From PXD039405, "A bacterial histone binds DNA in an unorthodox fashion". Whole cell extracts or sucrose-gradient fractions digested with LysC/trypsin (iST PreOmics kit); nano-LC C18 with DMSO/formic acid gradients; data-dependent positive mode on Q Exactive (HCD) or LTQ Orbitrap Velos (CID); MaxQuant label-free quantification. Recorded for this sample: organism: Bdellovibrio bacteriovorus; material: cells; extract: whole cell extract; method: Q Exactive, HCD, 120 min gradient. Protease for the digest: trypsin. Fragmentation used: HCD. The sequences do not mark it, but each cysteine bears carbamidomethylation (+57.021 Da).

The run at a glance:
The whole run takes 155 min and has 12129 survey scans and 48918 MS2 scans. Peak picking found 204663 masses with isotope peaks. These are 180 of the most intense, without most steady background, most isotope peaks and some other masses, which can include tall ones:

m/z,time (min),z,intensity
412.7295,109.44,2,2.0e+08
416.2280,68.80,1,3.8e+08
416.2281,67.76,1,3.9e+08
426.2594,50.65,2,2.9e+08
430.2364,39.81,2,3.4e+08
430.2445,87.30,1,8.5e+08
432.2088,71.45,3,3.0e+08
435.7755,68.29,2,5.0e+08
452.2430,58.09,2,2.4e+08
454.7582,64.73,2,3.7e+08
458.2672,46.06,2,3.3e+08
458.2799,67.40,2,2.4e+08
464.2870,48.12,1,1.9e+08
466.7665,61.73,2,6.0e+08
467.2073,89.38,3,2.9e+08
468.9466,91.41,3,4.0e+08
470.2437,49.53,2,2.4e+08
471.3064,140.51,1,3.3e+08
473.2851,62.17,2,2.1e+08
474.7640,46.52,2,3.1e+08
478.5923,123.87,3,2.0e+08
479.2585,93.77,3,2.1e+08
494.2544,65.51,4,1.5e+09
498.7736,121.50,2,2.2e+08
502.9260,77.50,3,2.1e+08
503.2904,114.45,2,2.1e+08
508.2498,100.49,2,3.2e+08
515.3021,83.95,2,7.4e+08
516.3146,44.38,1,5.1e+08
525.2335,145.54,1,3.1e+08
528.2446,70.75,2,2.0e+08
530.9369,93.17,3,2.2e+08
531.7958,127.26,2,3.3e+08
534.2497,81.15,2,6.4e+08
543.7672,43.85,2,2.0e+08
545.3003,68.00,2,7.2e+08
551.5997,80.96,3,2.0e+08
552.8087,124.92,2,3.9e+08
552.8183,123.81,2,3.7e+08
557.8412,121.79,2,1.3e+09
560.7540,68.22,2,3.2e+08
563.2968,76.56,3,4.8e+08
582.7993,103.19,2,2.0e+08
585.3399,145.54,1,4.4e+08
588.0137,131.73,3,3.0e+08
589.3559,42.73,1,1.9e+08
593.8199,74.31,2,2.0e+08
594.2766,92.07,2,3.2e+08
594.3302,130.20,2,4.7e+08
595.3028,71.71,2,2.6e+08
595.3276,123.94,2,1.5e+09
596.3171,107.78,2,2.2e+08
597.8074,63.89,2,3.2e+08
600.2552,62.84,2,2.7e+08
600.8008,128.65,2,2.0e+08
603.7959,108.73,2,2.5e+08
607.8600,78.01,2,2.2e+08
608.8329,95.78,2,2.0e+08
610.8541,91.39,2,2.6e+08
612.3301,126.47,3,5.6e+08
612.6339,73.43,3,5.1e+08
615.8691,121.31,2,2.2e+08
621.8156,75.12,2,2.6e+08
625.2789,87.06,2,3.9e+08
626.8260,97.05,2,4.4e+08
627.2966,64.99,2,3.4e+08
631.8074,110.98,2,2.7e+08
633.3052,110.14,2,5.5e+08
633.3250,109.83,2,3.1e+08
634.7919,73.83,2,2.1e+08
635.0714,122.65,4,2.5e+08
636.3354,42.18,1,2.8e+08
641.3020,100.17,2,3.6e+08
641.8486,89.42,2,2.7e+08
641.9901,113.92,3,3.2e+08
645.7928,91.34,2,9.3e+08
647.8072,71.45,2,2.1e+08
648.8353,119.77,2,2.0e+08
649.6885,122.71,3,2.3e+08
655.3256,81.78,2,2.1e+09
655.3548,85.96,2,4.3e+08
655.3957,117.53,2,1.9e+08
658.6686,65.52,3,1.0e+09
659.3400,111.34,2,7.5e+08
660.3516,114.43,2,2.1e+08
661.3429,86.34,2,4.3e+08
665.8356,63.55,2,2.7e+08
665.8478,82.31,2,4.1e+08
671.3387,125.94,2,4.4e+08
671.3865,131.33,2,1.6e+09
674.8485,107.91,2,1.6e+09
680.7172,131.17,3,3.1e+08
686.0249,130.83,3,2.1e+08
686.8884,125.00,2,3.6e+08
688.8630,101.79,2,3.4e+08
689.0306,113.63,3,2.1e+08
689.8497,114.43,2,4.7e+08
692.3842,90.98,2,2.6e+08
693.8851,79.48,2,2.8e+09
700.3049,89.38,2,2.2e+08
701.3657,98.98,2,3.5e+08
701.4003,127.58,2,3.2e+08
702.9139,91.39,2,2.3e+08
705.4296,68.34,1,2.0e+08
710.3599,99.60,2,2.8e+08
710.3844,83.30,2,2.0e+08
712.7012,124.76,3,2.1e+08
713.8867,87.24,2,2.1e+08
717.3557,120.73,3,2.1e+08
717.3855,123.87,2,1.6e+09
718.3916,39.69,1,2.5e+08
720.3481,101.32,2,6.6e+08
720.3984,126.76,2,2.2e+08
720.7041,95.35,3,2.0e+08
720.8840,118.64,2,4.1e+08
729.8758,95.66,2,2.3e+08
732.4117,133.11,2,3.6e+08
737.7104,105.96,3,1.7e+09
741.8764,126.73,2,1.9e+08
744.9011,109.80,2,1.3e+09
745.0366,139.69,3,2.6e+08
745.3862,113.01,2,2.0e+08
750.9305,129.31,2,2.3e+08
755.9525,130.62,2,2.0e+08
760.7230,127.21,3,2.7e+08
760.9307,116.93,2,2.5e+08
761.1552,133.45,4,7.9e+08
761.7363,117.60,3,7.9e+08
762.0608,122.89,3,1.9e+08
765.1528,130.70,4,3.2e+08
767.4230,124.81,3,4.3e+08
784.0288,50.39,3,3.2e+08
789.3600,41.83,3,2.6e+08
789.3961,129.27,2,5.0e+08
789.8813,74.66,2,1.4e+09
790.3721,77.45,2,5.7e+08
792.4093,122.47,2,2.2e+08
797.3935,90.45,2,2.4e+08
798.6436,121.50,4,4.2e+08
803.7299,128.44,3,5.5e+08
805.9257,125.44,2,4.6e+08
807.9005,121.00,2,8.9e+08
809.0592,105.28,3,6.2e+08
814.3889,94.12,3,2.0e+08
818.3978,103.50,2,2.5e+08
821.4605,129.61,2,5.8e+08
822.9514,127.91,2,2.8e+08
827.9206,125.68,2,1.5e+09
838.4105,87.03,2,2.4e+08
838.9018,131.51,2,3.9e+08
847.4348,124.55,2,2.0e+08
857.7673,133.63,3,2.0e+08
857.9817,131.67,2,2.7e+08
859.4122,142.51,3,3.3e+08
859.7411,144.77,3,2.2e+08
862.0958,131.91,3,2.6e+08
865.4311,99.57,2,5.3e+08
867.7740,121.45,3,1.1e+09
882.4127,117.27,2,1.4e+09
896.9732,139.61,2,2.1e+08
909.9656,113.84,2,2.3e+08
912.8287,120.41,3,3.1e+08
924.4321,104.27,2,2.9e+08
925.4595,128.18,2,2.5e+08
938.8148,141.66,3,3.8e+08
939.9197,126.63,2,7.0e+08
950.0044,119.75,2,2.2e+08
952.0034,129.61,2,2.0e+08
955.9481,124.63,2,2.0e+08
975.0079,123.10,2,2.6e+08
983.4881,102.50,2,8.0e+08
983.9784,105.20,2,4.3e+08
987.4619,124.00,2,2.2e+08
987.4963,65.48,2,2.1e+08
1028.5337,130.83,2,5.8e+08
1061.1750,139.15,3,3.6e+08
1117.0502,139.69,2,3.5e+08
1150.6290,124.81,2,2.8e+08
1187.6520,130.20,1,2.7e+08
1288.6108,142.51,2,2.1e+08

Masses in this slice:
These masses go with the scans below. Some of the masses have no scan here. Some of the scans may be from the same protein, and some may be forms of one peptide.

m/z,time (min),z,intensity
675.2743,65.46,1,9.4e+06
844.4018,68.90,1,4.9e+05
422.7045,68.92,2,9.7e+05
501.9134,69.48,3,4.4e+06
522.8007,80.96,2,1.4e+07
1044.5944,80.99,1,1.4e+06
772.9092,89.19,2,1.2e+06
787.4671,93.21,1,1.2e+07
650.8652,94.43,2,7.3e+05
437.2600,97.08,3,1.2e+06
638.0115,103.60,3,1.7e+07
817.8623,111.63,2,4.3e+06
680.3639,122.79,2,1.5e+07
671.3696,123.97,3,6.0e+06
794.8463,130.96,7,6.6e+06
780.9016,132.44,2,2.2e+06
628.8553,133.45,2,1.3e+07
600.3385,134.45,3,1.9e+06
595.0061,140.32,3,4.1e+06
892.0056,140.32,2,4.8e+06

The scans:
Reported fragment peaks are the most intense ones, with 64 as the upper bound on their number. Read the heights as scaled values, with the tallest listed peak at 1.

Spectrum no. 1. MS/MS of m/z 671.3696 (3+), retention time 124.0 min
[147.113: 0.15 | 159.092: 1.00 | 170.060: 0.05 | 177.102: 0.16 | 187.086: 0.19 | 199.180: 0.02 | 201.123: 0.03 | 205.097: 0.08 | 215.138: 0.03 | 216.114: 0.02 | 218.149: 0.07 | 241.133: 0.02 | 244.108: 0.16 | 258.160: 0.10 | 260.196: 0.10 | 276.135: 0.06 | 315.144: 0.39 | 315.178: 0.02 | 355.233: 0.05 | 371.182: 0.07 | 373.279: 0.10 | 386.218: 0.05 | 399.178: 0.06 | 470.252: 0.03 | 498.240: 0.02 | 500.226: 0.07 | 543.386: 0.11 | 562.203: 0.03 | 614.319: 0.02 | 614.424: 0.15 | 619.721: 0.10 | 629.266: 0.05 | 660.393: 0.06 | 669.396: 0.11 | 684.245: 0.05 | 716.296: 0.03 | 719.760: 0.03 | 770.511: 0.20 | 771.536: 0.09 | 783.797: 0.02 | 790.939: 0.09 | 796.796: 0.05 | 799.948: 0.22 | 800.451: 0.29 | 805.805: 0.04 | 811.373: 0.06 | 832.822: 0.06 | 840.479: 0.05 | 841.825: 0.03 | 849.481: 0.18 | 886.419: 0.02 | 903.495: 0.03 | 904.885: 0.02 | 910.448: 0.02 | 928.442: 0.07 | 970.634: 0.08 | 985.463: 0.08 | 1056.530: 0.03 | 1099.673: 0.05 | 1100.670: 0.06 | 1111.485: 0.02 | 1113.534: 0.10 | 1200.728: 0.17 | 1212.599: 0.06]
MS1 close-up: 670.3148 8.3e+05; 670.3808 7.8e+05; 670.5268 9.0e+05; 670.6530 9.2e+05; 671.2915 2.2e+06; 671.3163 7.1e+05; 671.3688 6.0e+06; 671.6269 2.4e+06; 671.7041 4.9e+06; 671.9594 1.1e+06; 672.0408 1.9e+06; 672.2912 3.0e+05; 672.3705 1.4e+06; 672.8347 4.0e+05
Possible peptides: {"AGWVGGFHTESIGVAGILIK": 0.99}
From: thymidine phosphorylase (pdp, Q6MGR7)
Peak labels:
147.113	y1
159.092	imm W
177.102	int(GF-28)
201.123	int(SI)
205.097	int(GF)
216.114	int(GW-28)
244.108	int(GW)
260.196	y2
315.144	b3
355.233	int(AGIL)
373.279	y3
399.178	int(GGFH)
543.386	y5
614.424	y6
660.393	y13-18(2+)
669.396	y13(2+)
770.511	y8
790.939	y16-18(2+)
799.948	y16(2+)
800.451	y16(2+)+i
840.479	y17-18(2+)
849.481	y17(2+)
970.634	y10
1099.673	y11
1100.670	y11+i
1111.485	b11-18
1200.728	y12

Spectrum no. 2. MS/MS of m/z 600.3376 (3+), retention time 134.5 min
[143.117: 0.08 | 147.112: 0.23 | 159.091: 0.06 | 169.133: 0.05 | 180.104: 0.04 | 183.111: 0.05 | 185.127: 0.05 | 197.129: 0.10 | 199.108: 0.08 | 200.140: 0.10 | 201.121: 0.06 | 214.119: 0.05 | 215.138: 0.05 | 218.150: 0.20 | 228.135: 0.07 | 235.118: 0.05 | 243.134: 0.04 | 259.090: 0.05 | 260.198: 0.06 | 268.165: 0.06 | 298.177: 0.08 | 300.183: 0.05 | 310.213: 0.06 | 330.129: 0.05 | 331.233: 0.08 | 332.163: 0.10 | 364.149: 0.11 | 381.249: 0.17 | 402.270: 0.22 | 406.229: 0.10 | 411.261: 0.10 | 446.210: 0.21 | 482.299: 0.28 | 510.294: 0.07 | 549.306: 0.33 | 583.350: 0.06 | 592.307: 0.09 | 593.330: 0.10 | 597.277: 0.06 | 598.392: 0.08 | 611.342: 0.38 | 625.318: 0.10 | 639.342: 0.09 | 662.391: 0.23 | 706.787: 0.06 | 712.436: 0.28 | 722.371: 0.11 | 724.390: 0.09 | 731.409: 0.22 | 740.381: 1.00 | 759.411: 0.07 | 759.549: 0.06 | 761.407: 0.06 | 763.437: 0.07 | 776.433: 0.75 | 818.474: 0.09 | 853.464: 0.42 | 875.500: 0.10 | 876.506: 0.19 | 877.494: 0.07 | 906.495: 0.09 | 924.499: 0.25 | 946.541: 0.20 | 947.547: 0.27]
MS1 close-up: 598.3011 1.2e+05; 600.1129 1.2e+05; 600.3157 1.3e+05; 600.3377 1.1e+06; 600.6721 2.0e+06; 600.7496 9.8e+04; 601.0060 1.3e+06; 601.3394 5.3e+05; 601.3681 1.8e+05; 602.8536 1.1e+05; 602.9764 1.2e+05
Possible peptides: {"TPVLAEELAVNLM(ox)AIAK": 0.99}
From: thymidine phosphorylase (pdp, Q6MGR7)
Peak labels:
147.112	y1
169.133	int(PV-28)
185.127	int(LA)
197.129	int(PV)
199.108	b2
200.140	y2-18
201.121	y2-17
214.119	int(VN)
215.138	int(EL-28)
218.150	y2
228.135	int(NL)
243.134	int(EL)
259.090	int(EE)
298.177	b3
310.213	int(PVL)
330.129	int(AEE)
331.233	y3
332.163	int(LM(ox)A)
381.249	int(PVLA)
402.270	y4
411.261	b4
446.210	int(NLM(ox)A)
482.299	b5
510.294	int(PVLAE)
549.306	y5
593.330	b6-18
598.392	y6-64
611.342	b6
662.391	y6
712.436	y7-64
722.371	b7-18
740.381	b7
759.411	y7-17
776.433	y7
853.464	b8
875.500	y8
906.495	b9-18
924.499	b9
946.541	y9

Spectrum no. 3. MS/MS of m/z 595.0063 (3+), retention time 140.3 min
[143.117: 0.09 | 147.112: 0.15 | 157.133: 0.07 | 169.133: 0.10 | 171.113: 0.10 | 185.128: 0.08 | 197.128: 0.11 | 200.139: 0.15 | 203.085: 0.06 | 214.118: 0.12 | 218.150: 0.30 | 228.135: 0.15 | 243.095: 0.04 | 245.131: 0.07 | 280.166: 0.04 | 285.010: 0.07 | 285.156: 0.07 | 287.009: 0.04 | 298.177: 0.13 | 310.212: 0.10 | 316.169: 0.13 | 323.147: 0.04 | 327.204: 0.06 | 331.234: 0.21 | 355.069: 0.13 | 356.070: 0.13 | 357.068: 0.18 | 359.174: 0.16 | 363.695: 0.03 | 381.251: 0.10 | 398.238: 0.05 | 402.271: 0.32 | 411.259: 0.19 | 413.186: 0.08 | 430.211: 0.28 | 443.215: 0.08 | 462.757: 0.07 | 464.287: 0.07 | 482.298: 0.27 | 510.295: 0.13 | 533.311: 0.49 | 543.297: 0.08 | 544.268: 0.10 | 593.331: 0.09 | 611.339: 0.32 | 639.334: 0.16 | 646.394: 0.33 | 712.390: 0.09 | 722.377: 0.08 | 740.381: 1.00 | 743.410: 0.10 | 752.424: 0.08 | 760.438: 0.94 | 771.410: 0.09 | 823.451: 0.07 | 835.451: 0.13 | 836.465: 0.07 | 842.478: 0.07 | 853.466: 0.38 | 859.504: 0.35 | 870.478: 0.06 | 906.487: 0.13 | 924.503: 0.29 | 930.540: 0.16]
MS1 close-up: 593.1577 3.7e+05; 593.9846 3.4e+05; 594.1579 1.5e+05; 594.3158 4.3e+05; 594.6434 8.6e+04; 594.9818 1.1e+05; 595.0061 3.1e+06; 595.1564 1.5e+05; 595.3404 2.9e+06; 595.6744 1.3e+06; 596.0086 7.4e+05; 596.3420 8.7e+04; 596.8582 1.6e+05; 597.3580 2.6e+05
Relative to scan 2, the neutral mass is about 15.99 Da lighter. The peaks in common include that scan's b6, b7, b8, b9, y1, y2, y3 and y4. Moved by the same mass: that scan's y5 to 533.311, y6 to 646.394, y7 to 760.438, y8 to 859.504, y9 to 930.540.
Possible peptides: {"TPVLAEELAVNLMAIAK": 0.99}
From: thymidine phosphorylase (pdp, Q6MGR7)
Peak labels:
147.112	y1
157.133	int(LA-28)
169.133	int(PV-28)
171.113	a2
185.128	int(LA)
197.128	int(PV)
200.139	y2-18
203.085	int(MA)
214.118	int(VN)
218.150	y2
228.135	int(NL)
245.131	int(LM)
280.166	b3-18
285.156	int(AVN)
298.177	b3
310.212	int(PVL)
316.169	int(LMA)
327.204	int(VNL)
331.234	y3
359.174	int(NLM)
381.251	int(PVLA)
398.238	int(LAVN)
402.271	y4
411.259	b4
430.211	int(NLMA)
443.215	int(LAEE)
464.287	b5-18
482.298	b5
510.295	int(PVLAE)
533.311	y5
593.331	b6-18
611.339	b6
639.334	int(PVLAEE)
646.394	y6
712.390	a7
722.377	b7-18
740.381	b7
760.438	y7
835.451	b8-18
842.478	y8-17
853.466	b8
859.504	y8
906.487	b9-18
924.503	b9
930.540	y9

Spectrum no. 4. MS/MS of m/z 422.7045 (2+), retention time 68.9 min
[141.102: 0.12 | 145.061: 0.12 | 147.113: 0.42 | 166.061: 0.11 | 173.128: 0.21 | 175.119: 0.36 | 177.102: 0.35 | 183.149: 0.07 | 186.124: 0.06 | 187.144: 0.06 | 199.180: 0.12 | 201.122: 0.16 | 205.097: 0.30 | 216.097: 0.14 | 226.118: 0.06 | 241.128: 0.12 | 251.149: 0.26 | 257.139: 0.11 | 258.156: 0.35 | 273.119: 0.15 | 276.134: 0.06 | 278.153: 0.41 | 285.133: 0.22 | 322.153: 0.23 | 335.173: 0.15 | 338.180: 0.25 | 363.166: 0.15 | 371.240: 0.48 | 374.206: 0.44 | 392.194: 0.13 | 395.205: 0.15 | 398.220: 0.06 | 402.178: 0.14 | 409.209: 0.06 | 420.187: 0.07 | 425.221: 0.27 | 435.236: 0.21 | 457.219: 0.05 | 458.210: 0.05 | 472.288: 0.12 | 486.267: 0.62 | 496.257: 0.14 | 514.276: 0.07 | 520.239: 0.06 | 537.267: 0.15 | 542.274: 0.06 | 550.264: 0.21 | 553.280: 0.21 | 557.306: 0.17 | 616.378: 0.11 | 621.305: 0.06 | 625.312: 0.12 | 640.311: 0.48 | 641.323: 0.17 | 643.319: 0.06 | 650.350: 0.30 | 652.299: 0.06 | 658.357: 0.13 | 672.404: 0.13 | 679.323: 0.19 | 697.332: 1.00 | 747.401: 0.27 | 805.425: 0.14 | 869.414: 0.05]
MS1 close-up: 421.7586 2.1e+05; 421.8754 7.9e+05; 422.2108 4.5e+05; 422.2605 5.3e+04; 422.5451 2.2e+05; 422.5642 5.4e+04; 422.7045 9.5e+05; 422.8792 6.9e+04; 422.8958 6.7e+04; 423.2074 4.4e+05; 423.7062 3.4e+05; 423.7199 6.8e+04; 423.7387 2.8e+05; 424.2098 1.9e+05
Possible peptides: {"FGSGAFMK": 0.99}
From: thymidine phosphorylase (pdp, Q6MGR7)
Peak labels:
147.113	y1
177.102	a2
205.097	b2
216.097	int(SGA)
273.119	int(GSGA)
276.134	int(GAF)
278.153	y2
363.166	int(SGAF)
392.194	a5
402.178	b5-18
420.187	b5
425.221	y3
496.257	y4
553.280	y5
640.311	y6
679.323	y7-18
697.332	y7
Apparently also in the isolation window: GSIHFTADLM(ox)R, charge 3, m/z 421.88; its peaks: b2 145.061, y1 175.119, y2 322.153, b4 395.205, y3 435.236, b5 542.274, y4 550.264, y5 621.305, b6 643.319, y7 869.414

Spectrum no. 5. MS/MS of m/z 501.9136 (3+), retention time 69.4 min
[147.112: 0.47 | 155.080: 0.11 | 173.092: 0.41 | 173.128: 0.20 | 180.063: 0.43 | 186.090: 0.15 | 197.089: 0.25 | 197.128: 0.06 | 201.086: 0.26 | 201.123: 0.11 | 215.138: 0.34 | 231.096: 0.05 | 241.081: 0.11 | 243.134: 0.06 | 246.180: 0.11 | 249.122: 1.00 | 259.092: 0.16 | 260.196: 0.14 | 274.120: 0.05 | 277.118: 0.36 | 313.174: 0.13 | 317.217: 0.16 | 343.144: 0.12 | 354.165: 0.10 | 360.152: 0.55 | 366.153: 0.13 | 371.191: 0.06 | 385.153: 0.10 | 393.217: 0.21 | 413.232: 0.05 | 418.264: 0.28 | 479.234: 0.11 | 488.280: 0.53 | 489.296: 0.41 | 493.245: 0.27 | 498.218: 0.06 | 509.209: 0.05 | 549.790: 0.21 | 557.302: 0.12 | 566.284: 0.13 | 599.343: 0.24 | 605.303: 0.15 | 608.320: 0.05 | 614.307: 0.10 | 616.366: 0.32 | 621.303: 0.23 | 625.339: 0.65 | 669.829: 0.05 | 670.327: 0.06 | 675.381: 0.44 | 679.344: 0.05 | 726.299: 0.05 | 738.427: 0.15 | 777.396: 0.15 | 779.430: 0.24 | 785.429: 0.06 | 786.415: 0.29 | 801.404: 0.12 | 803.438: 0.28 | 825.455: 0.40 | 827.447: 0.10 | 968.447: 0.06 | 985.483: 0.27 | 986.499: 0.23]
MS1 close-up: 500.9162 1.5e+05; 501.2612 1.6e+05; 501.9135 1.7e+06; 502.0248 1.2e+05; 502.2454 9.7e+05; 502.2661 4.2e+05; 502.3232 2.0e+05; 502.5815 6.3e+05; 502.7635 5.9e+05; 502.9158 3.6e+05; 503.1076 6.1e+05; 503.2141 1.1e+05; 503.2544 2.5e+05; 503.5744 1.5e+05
Possible peptides: {"FEELCSIHGGNLK": 0.99}
From: thymidine phosphorylase (pdp, Q6MGR7)
Peak labels:
147.112	y1
249.122	a2
260.196	y2
277.118	b2
313.174	y6(2+)
366.153	int(HGGN)
413.232	y8(2+)
488.280	y5
493.245	y9(2+)
549.790	y10(2+)
605.303	y11-18(2+)
608.320	y6-17
614.307	y11(2+)
625.339	y6
669.829	y12-18(2+)
670.327	y12-18(2+)+i
738.427	y7
825.455	y8
985.483	y9

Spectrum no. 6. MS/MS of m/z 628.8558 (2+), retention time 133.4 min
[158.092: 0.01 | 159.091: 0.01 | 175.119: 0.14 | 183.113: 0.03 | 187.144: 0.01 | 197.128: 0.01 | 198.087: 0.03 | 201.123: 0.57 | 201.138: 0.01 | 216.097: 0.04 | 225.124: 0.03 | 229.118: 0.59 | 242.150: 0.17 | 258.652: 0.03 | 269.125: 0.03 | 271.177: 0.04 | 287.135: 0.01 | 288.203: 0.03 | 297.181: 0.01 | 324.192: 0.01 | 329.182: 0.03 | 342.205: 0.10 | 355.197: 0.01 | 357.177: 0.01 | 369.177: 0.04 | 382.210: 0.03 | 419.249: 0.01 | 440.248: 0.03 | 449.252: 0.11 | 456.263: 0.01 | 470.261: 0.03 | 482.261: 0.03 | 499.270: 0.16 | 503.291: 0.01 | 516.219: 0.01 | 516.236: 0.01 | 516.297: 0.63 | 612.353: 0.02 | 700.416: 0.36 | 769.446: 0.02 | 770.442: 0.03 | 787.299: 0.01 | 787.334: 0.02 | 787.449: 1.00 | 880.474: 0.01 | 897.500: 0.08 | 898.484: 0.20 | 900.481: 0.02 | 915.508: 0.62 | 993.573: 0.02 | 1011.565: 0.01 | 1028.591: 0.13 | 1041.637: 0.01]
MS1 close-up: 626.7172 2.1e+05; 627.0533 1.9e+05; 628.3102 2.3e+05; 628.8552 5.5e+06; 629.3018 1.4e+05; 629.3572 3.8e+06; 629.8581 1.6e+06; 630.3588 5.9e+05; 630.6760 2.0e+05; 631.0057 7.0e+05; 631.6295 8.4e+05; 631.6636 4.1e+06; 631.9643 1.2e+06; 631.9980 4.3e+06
Possible peptides: {"DLLQSALPMLR": 0.99}
From: thymidine phosphorylase (pdp, Q6MGR7)
Peak labels:
158.092	y1-17
175.119	y1
198.087	int(QS-18)
201.123	a2
216.097	int(QS)
229.118	b2
242.150	int(LQ)
269.125	int(QSA-18)
271.177	y2-17
287.135	int(QSA)
288.203	y2
324.192	b3-18
329.182	int(LQS)
342.205	b3
449.252	y8-18(2+)
470.261	b4
499.270	y4-17
516.297	y4
612.353	y5-17
700.416	y6
769.446	y7-18
787.449	y7
897.500	y8-18
898.484	y8-17
915.508	y8
1011.565	y9-17
1028.591	y9

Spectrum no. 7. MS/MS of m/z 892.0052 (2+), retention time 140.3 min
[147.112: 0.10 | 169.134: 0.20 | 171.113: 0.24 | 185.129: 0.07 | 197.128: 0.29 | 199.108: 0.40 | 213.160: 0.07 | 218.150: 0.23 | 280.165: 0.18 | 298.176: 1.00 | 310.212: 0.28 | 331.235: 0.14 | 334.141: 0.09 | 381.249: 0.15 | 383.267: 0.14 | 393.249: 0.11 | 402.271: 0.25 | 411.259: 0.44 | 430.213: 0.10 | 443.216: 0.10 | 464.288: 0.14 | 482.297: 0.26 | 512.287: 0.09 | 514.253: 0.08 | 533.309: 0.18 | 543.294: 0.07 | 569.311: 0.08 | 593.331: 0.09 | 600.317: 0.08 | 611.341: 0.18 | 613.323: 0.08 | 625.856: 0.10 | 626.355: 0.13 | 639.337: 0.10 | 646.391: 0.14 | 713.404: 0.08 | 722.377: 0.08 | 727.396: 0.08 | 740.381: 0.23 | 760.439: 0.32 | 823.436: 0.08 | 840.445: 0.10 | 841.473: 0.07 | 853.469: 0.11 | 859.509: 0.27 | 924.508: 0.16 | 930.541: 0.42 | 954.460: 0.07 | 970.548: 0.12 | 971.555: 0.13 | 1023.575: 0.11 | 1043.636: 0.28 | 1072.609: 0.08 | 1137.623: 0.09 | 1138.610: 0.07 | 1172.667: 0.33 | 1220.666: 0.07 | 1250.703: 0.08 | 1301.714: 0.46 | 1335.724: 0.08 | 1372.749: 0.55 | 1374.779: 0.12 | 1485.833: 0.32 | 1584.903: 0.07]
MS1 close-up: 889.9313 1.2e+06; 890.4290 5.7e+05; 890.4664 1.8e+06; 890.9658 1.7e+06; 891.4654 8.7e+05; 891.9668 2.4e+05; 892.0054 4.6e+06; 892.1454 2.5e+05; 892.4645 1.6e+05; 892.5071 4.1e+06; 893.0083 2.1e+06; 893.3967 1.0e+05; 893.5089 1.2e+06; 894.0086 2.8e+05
Same neutral mass as scan 3, at another charge and at about the same time. Recurring here: scan 3's y2, y3, y4, y5, y6, y7, y8 and y9.
Possible peptides: {"TPVLAEELAVNLMAIAK": 0.99}
From: thymidine phosphorylase (pdp, Q6MGR7)
Peak labels:
147.112	y1
169.134	int(PV-28)
171.113	a2
185.129	int(LA)
197.128	int(PV)
199.108	b2
213.160	int(VL)
218.150	y2
280.165	b3-18
298.176	b3
310.212	int(PVL)
331.235	y3
381.249	int(PVLA)
383.267	a4
393.249	b4-18
402.271	y4
411.259	b4
430.213	int(NLMA)
443.216	int(LAEE)
464.288	b5-18
482.297	b5
533.309	y5
593.331	b6-18
611.341	b6
639.337	int(PVLAEE)
646.391	y6
722.377	b7-18
740.381	b7
760.439	y7
841.473	y16(2+)
853.469	b8
859.509	y8
924.508	b9
930.541	y9
1023.575	b10
1043.636	y10
1137.623	b11
1172.667	y11
1250.703	b12
1301.714	y12
1372.749	y13
1485.833	y14
1584.903	y15

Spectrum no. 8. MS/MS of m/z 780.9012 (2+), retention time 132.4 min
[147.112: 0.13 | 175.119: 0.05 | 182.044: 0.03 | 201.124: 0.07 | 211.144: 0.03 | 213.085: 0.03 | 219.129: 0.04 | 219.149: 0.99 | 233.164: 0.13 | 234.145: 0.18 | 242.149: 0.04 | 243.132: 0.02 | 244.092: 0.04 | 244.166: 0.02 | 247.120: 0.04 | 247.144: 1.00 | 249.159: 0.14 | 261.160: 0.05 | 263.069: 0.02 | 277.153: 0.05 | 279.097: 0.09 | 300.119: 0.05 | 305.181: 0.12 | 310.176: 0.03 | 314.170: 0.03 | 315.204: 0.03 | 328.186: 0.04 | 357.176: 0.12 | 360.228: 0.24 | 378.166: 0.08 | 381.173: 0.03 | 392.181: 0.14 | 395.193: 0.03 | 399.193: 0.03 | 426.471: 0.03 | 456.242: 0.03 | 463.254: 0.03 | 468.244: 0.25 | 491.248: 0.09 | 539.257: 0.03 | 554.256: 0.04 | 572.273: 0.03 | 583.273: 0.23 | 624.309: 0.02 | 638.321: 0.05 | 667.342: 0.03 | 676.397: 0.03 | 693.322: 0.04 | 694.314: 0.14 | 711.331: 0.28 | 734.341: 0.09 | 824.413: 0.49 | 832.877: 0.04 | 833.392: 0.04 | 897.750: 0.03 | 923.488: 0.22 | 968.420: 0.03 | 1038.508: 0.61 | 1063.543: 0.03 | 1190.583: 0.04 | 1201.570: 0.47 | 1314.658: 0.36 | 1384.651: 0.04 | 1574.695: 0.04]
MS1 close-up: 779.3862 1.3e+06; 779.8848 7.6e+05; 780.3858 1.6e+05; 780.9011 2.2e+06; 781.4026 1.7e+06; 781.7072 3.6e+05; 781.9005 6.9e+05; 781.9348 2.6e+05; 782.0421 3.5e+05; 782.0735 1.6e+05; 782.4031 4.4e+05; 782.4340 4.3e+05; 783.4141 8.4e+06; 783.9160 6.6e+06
Possible peptides: {"VFLYDVLQDYASK": 0.99}
From: Probable transmembrane protein (Bd1654, Q6MMH6)
Peak labels:
147.112	y1
219.149	a2
233.164	int(FL-28)
234.145	y2
242.149	int(LQ)
244.092	int(QD)
247.144	b2
249.159	int(LY-28)
261.160	int(FL)
277.153	int(LY)
279.097	int(YD)
305.181	y3
328.186	int(DVL)
357.176	int(LQD)
360.228	b3
378.166	int(YDV)
392.181	int(LYD)
456.242	int(DVLQ)
468.244	y4
491.248	int(LYDV)
583.273	y5
638.321	b5
693.322	y6-18
711.331	y6
824.413	y7
923.488	y8
1038.508	y9
1201.570	y10
1314.658	y11

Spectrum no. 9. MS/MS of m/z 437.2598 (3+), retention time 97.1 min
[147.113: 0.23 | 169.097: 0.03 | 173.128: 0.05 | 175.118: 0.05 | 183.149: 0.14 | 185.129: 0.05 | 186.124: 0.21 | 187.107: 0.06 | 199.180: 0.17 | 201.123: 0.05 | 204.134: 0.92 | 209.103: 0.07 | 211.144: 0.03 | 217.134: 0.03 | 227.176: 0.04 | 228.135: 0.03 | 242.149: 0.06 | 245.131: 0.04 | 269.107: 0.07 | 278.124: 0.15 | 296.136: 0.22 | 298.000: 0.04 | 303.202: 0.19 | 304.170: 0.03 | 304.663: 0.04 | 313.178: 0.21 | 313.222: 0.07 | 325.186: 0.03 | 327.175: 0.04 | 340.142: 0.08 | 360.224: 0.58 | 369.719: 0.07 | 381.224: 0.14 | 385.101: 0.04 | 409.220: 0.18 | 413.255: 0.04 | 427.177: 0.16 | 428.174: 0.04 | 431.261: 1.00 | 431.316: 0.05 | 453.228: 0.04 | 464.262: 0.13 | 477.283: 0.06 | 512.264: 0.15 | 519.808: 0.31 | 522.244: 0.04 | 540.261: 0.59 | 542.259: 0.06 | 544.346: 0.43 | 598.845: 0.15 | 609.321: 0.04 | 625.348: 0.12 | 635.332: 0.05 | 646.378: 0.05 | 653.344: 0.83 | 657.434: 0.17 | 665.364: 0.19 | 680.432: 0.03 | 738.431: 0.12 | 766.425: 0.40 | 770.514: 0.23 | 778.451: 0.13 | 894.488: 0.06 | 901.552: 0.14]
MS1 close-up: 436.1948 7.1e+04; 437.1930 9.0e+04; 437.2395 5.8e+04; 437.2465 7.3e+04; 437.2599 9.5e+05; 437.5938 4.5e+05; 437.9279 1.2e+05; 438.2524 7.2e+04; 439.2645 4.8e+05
Possible peptides: {"LSAHMLLLAGVGK": 0.99}
From: thymidine phosphorylase (pdp, Q6MGR7)
Peak labels:
147.113	y1
173.128	a2
185.129	int(LA)
186.124	y2-18
187.107	y2-17
199.180	int(LL-28)
201.123	b2
204.134	y2
209.103	int(AH)
227.176	int(LL)
228.135	int(AGV)
242.149	int(LAG)
245.131	int(ML)
269.107	int(HM)
278.124	int(SAH-18)
296.136	int(SAH)
303.202	y3
327.175	b6(2+)
340.142	int(AHM)
360.224	y4
381.224	a4
409.220	b4
427.177	int(SAHM)
431.261	y5
453.228	int(AHML)
512.264	a5
519.808	y10(2+)
522.244	b5-18
540.261	b5
544.346	y6
598.845	y12(2+)
625.348	a6
635.332	b6-18
653.344	b6
657.434	y7
738.431	a7
766.425	b7
770.514	y8
901.552	y9

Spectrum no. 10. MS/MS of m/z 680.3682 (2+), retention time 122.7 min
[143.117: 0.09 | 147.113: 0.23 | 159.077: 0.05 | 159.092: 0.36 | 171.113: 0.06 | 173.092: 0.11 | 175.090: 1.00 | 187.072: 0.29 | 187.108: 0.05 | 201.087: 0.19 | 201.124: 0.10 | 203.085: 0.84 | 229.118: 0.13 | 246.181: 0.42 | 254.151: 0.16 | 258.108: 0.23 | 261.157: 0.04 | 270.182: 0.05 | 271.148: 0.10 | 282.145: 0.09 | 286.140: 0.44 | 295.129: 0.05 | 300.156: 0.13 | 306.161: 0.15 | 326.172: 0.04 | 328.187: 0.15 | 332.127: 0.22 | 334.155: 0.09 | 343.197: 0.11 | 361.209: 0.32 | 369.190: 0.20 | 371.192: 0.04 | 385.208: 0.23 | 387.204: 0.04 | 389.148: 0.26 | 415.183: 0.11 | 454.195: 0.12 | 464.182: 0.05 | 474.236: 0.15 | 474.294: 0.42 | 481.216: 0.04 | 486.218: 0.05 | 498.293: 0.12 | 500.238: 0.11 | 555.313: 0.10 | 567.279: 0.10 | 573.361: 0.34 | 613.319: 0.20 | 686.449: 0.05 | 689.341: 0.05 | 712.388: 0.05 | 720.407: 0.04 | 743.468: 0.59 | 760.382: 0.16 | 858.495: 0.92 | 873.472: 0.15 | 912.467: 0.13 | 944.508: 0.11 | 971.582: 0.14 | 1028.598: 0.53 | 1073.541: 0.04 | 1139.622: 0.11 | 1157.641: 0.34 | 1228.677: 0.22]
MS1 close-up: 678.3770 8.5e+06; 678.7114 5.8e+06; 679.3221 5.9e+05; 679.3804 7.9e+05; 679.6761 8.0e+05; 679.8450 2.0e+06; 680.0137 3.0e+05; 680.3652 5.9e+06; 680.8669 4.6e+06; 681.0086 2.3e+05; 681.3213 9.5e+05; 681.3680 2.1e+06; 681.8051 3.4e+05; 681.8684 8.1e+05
Possible peptides: {"MAEGIDGLVLDVK": 0.90}
From: thymidine phosphorylase (pdp, Q6MGR7)
Peak labels:
143.117	int(GI-28)
147.113	y1
171.113	int(GI)
173.092	int(AE-28)
175.090	a2
201.087	int(AE)
201.124	int(ID-28)
203.085	b2
229.118	int(ID)
246.181	y2
258.108	int(AEG)
270.182	int(GLV)
282.145	int(EGI-18)
300.156	int(EGI)
328.187	int(VLD)
332.127	b3
343.197	y3-18
361.209	y3
371.192	int(AEGI)
385.208	int(DGLV)
389.148	b4
474.294	y4
573.361	y5
686.449	y6
743.468	y7
858.495	y8
971.582	y9
1028.598	y10
1139.622	y11-18
1157.641	y11
1228.677	y12
Apparently also in the isolation window: DAVEALAEDALNK, charge 2, m/z 679.84; its peaks: b2 187.072, y2 261.157, b3 286.140, b4 415.183, b5 486.218, y7 760.382, y8 873.472, y9 944.508, y10 1073.541

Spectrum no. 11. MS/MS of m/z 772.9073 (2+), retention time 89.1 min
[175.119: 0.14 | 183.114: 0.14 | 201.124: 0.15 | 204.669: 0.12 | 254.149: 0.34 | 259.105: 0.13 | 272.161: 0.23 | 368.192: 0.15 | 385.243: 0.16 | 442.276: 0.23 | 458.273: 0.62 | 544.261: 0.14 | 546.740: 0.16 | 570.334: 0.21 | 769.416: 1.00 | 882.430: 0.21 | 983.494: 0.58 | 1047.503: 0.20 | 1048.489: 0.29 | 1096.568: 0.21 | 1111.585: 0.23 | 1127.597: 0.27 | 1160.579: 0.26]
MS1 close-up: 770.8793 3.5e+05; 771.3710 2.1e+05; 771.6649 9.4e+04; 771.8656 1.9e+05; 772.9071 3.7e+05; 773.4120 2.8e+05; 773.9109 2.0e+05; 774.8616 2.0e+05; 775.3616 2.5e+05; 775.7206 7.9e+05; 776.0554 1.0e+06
Possible peptides: {"VTALLTNM(ox)DQPLGR": 0.99}
From: thymidine phosphorylase (pdp, Q6MGR7)
Peak labels:
175.119	y1
183.114	b2-18
201.124	b2
254.149	b3-18
272.161	b3
385.243	b4
442.276	y4
570.334	y5
983.494	y9-64
1047.503	y9
1096.568	y10-64
1160.579	y10

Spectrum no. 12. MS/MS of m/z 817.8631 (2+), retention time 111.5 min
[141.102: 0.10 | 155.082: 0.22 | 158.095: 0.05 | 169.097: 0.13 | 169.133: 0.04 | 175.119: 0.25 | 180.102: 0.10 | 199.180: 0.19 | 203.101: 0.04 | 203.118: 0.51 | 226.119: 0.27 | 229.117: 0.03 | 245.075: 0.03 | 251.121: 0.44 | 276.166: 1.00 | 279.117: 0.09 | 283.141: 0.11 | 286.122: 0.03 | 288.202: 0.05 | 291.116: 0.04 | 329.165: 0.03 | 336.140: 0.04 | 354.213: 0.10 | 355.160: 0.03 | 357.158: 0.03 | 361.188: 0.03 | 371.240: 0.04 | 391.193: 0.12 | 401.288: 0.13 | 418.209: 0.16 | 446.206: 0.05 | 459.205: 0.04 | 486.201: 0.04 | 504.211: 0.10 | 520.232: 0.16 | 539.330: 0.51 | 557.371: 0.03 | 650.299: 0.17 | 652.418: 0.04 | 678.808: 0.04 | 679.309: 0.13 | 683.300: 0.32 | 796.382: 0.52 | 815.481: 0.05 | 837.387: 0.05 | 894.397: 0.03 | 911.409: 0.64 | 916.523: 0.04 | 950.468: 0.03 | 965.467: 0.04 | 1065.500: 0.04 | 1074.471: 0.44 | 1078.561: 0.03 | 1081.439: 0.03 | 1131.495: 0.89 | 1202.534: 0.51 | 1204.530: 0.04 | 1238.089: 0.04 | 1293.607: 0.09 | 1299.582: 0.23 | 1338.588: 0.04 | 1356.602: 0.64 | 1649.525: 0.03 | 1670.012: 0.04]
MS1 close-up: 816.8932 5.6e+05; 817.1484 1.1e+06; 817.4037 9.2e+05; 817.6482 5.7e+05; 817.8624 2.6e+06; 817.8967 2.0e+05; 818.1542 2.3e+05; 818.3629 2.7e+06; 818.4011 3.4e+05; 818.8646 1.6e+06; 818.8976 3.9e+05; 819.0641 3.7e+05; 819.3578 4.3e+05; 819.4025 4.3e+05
Possible peptides: {"FMGPAGYDLYEDTR": 0.99}
From: thymidine phosphorylase (pdp, Q6MGR7)
Peak labels:
141.102	int(PA-28)
155.082	int(GP)
158.095	y1-17
169.097	int(PA)
175.119	y1
226.119	int(GPA)
229.117	int(DL)
245.075	int(ED)
251.121	a2
276.166	y2
279.117	b2
283.141	int(GPAG)
286.122	int(MGP)
336.140	b3
357.158	int(MGPA)
391.193	y3
504.211	int(PAGYD)
520.232	y4
650.299	y11(2+)
678.808	y12(2+)
683.300	y5
796.382	y6
911.409	y7
1074.471	y8
1131.495	y9
1202.534	y10
1299.582	y11
1338.588	y12-18
1356.602	y12

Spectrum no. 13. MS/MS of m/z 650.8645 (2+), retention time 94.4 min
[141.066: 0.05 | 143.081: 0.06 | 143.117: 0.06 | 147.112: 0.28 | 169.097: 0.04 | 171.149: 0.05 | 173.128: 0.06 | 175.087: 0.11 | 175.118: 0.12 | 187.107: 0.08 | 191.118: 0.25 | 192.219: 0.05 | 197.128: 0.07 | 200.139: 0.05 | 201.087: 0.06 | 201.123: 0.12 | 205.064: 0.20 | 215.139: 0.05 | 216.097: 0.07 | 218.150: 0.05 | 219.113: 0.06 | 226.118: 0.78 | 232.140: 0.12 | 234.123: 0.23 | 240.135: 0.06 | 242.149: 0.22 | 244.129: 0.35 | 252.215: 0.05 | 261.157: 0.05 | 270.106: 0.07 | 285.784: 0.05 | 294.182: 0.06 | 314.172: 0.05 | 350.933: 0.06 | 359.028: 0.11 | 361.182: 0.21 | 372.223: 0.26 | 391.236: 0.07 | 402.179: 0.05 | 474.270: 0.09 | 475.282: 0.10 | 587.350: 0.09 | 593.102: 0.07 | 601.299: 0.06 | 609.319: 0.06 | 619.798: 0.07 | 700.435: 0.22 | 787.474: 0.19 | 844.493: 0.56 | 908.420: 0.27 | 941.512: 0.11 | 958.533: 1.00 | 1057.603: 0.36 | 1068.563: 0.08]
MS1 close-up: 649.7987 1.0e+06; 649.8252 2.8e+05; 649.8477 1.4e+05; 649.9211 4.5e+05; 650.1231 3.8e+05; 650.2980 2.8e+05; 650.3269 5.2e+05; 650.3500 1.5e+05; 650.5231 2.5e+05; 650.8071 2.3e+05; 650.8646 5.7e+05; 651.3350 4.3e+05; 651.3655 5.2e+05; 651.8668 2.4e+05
Possible peptides: {"GSVVNGSLLIEGR": 0.99}
From: MenE O-succinylbenzoate-CoA ligase (menE, Q6MQC6)
Peak labels:
169.097	int(SV-18)
173.128	int(SL-28)
175.118	y1
187.107	int(SV)
201.123	int(SL)
226.118	b3-18
232.140	y2
244.129	b3
361.182	y3
474.270	y4
587.350	y5
601.299	b7
700.435	y6
787.474	y7
844.493	y8
941.512	y9-17
958.533	y9
1057.603	y10

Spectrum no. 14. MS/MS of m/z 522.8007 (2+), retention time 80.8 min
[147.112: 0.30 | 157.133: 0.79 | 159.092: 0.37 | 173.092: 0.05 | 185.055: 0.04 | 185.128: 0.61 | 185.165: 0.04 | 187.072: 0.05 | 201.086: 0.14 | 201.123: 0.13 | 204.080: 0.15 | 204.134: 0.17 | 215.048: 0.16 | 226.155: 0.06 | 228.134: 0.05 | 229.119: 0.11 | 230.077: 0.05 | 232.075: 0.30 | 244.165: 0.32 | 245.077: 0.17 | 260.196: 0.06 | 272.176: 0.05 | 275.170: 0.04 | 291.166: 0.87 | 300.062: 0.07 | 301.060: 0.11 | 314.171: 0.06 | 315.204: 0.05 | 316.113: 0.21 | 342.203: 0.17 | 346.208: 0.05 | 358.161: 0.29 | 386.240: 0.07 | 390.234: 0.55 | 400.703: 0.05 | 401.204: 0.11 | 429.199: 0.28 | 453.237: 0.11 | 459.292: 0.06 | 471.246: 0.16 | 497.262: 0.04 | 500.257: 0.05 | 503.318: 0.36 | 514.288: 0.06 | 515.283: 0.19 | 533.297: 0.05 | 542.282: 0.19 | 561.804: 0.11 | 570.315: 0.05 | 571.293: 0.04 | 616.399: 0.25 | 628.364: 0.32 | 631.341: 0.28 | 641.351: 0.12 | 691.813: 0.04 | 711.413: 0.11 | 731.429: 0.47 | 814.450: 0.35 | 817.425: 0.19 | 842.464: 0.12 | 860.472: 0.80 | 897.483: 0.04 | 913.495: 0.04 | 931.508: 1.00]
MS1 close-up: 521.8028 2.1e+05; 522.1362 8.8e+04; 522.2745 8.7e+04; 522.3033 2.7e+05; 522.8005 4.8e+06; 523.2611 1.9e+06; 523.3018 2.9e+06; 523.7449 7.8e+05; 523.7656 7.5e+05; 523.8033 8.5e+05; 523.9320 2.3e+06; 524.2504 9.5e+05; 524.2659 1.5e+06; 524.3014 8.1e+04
Possible peptides: {"IAEDILVSGK": 0.99}
From: thymidine phosphorylase (pdp, Q6MGR7)
Peak labels:
147.112	y1
157.133	a2
173.092	int(AE-28)
185.128	b2
201.086	int(AE)
201.123	int(DI-28)
204.134	y2
229.119	int(DI)
245.077	int(ED)
291.166	y3
314.171	b3
316.113	int(AED)
342.203	int(DIL)
358.161	int(EDI)
390.234	y4
401.204	a4
429.199	b4
471.246	int(EDIL)
503.318	y5
514.288	p-17(2+)
542.282	b5
616.399	y6
731.429	y7
842.464	y8-18
860.472	y8
913.495	y9-18
931.508	y9

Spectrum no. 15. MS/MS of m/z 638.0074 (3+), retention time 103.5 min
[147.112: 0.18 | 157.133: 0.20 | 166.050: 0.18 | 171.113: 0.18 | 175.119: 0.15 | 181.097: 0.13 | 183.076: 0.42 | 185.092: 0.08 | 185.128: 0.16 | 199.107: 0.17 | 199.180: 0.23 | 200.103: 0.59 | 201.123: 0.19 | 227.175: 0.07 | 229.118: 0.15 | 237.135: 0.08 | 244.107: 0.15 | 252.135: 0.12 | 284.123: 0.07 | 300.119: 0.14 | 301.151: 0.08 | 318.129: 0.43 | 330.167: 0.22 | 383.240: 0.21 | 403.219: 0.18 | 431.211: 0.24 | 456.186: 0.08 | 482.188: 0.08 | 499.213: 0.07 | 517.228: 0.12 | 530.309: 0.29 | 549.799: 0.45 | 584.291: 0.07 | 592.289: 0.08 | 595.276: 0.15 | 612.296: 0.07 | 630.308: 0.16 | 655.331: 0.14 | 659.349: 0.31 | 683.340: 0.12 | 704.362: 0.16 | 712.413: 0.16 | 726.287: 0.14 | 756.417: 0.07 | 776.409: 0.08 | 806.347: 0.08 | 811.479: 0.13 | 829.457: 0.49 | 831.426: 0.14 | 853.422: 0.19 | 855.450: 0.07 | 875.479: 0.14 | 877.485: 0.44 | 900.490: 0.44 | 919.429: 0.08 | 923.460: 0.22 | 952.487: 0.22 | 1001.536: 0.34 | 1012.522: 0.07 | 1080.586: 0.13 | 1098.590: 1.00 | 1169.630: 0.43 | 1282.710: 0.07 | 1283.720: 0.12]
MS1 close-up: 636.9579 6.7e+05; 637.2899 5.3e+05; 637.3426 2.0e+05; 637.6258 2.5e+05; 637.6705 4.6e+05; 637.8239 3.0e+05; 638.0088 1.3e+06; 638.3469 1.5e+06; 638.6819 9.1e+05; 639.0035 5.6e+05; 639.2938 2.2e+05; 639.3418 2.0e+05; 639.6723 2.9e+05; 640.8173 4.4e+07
Possible peptides: {"AQTTDIIAPTAGIEFHVK": 0.90}
From: thymidine phosphorylase (pdp, Q6MGR7)
Peak labels:
147.112	y1
157.133	int(IA-28)
171.113	int(GI)
181.097	int(PT-18)
183.076	b2-17
185.128	int(IA)
199.107	int(PT)
199.180	int(II-28)
200.103	b2
201.123	int(DI-28)
227.175	int(II)
229.118	int(DI)
237.135	int(HV)
284.123	b3-17
300.119	int(TTD-18)
301.151	b3
318.129	int(TTD)
330.167	int(TDI)
383.240	y3
431.211	int(TTDI)
499.213	b5-18
517.228	b5
530.309	y4
549.799	y10(2+)
612.296	b6-18
630.308	b6
659.349	y5
829.457	y7
900.490	y8
1001.536	y9
1012.522	b10
1080.586	y10-18
1098.590	y10
1169.630	y11
1282.710	y12

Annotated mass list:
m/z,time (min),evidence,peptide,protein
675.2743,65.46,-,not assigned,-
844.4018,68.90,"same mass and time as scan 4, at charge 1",FGSGAFMK,pdp
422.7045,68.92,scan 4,FGSGAFMK,pdp
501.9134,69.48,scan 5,FEELCSIHGGNLK,pdp
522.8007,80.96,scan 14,IAEDILVSGK,pdp
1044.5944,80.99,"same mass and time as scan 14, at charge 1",IAEDILVSGK,pdp
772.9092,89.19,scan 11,VTALLTNM(ox)DQPLGR,pdp
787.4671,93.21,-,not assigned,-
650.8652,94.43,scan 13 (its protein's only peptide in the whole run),GSVVNGSLLIEGR,menE (rests on one peptide)
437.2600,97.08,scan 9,LSAHMLLLAGVGK,pdp
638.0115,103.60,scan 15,AQTTDIIAPTAGIEFHVK,pdp
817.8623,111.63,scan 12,FMGPAGYDLYEDTR,pdp
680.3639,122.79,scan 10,MAEGIDGLVLDVK,pdp
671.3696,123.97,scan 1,AGWVGGFHTESIGVAGILIK,pdp
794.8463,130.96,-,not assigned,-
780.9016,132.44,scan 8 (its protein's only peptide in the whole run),VFLYDVLQDYASK,Probable transmembrane protein (Q6MMH6) (rests on one peptide)
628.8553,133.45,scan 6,DLLQSALPMLR,pdp
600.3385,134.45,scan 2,TPVLAEELAVNLM(ox)AIAK,pdp
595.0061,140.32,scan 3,TPVLAEELAVNLMAIAK,pdp
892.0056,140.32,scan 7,TPVLAEELAVNLMAIAK,pdp

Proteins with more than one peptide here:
- Scans 1, 2, 3, 4, 5, 6, 7, 9, 10, 11, 12, 14 and 15: 11 peptides of thymidine phosphorylase (pdp, Q6MGR7). These scans cover residues 191-228, 234-247, 267-280, 286-298, 306-315, 320-332, 348-367, 371-388 and 408-418 of its 439 residues.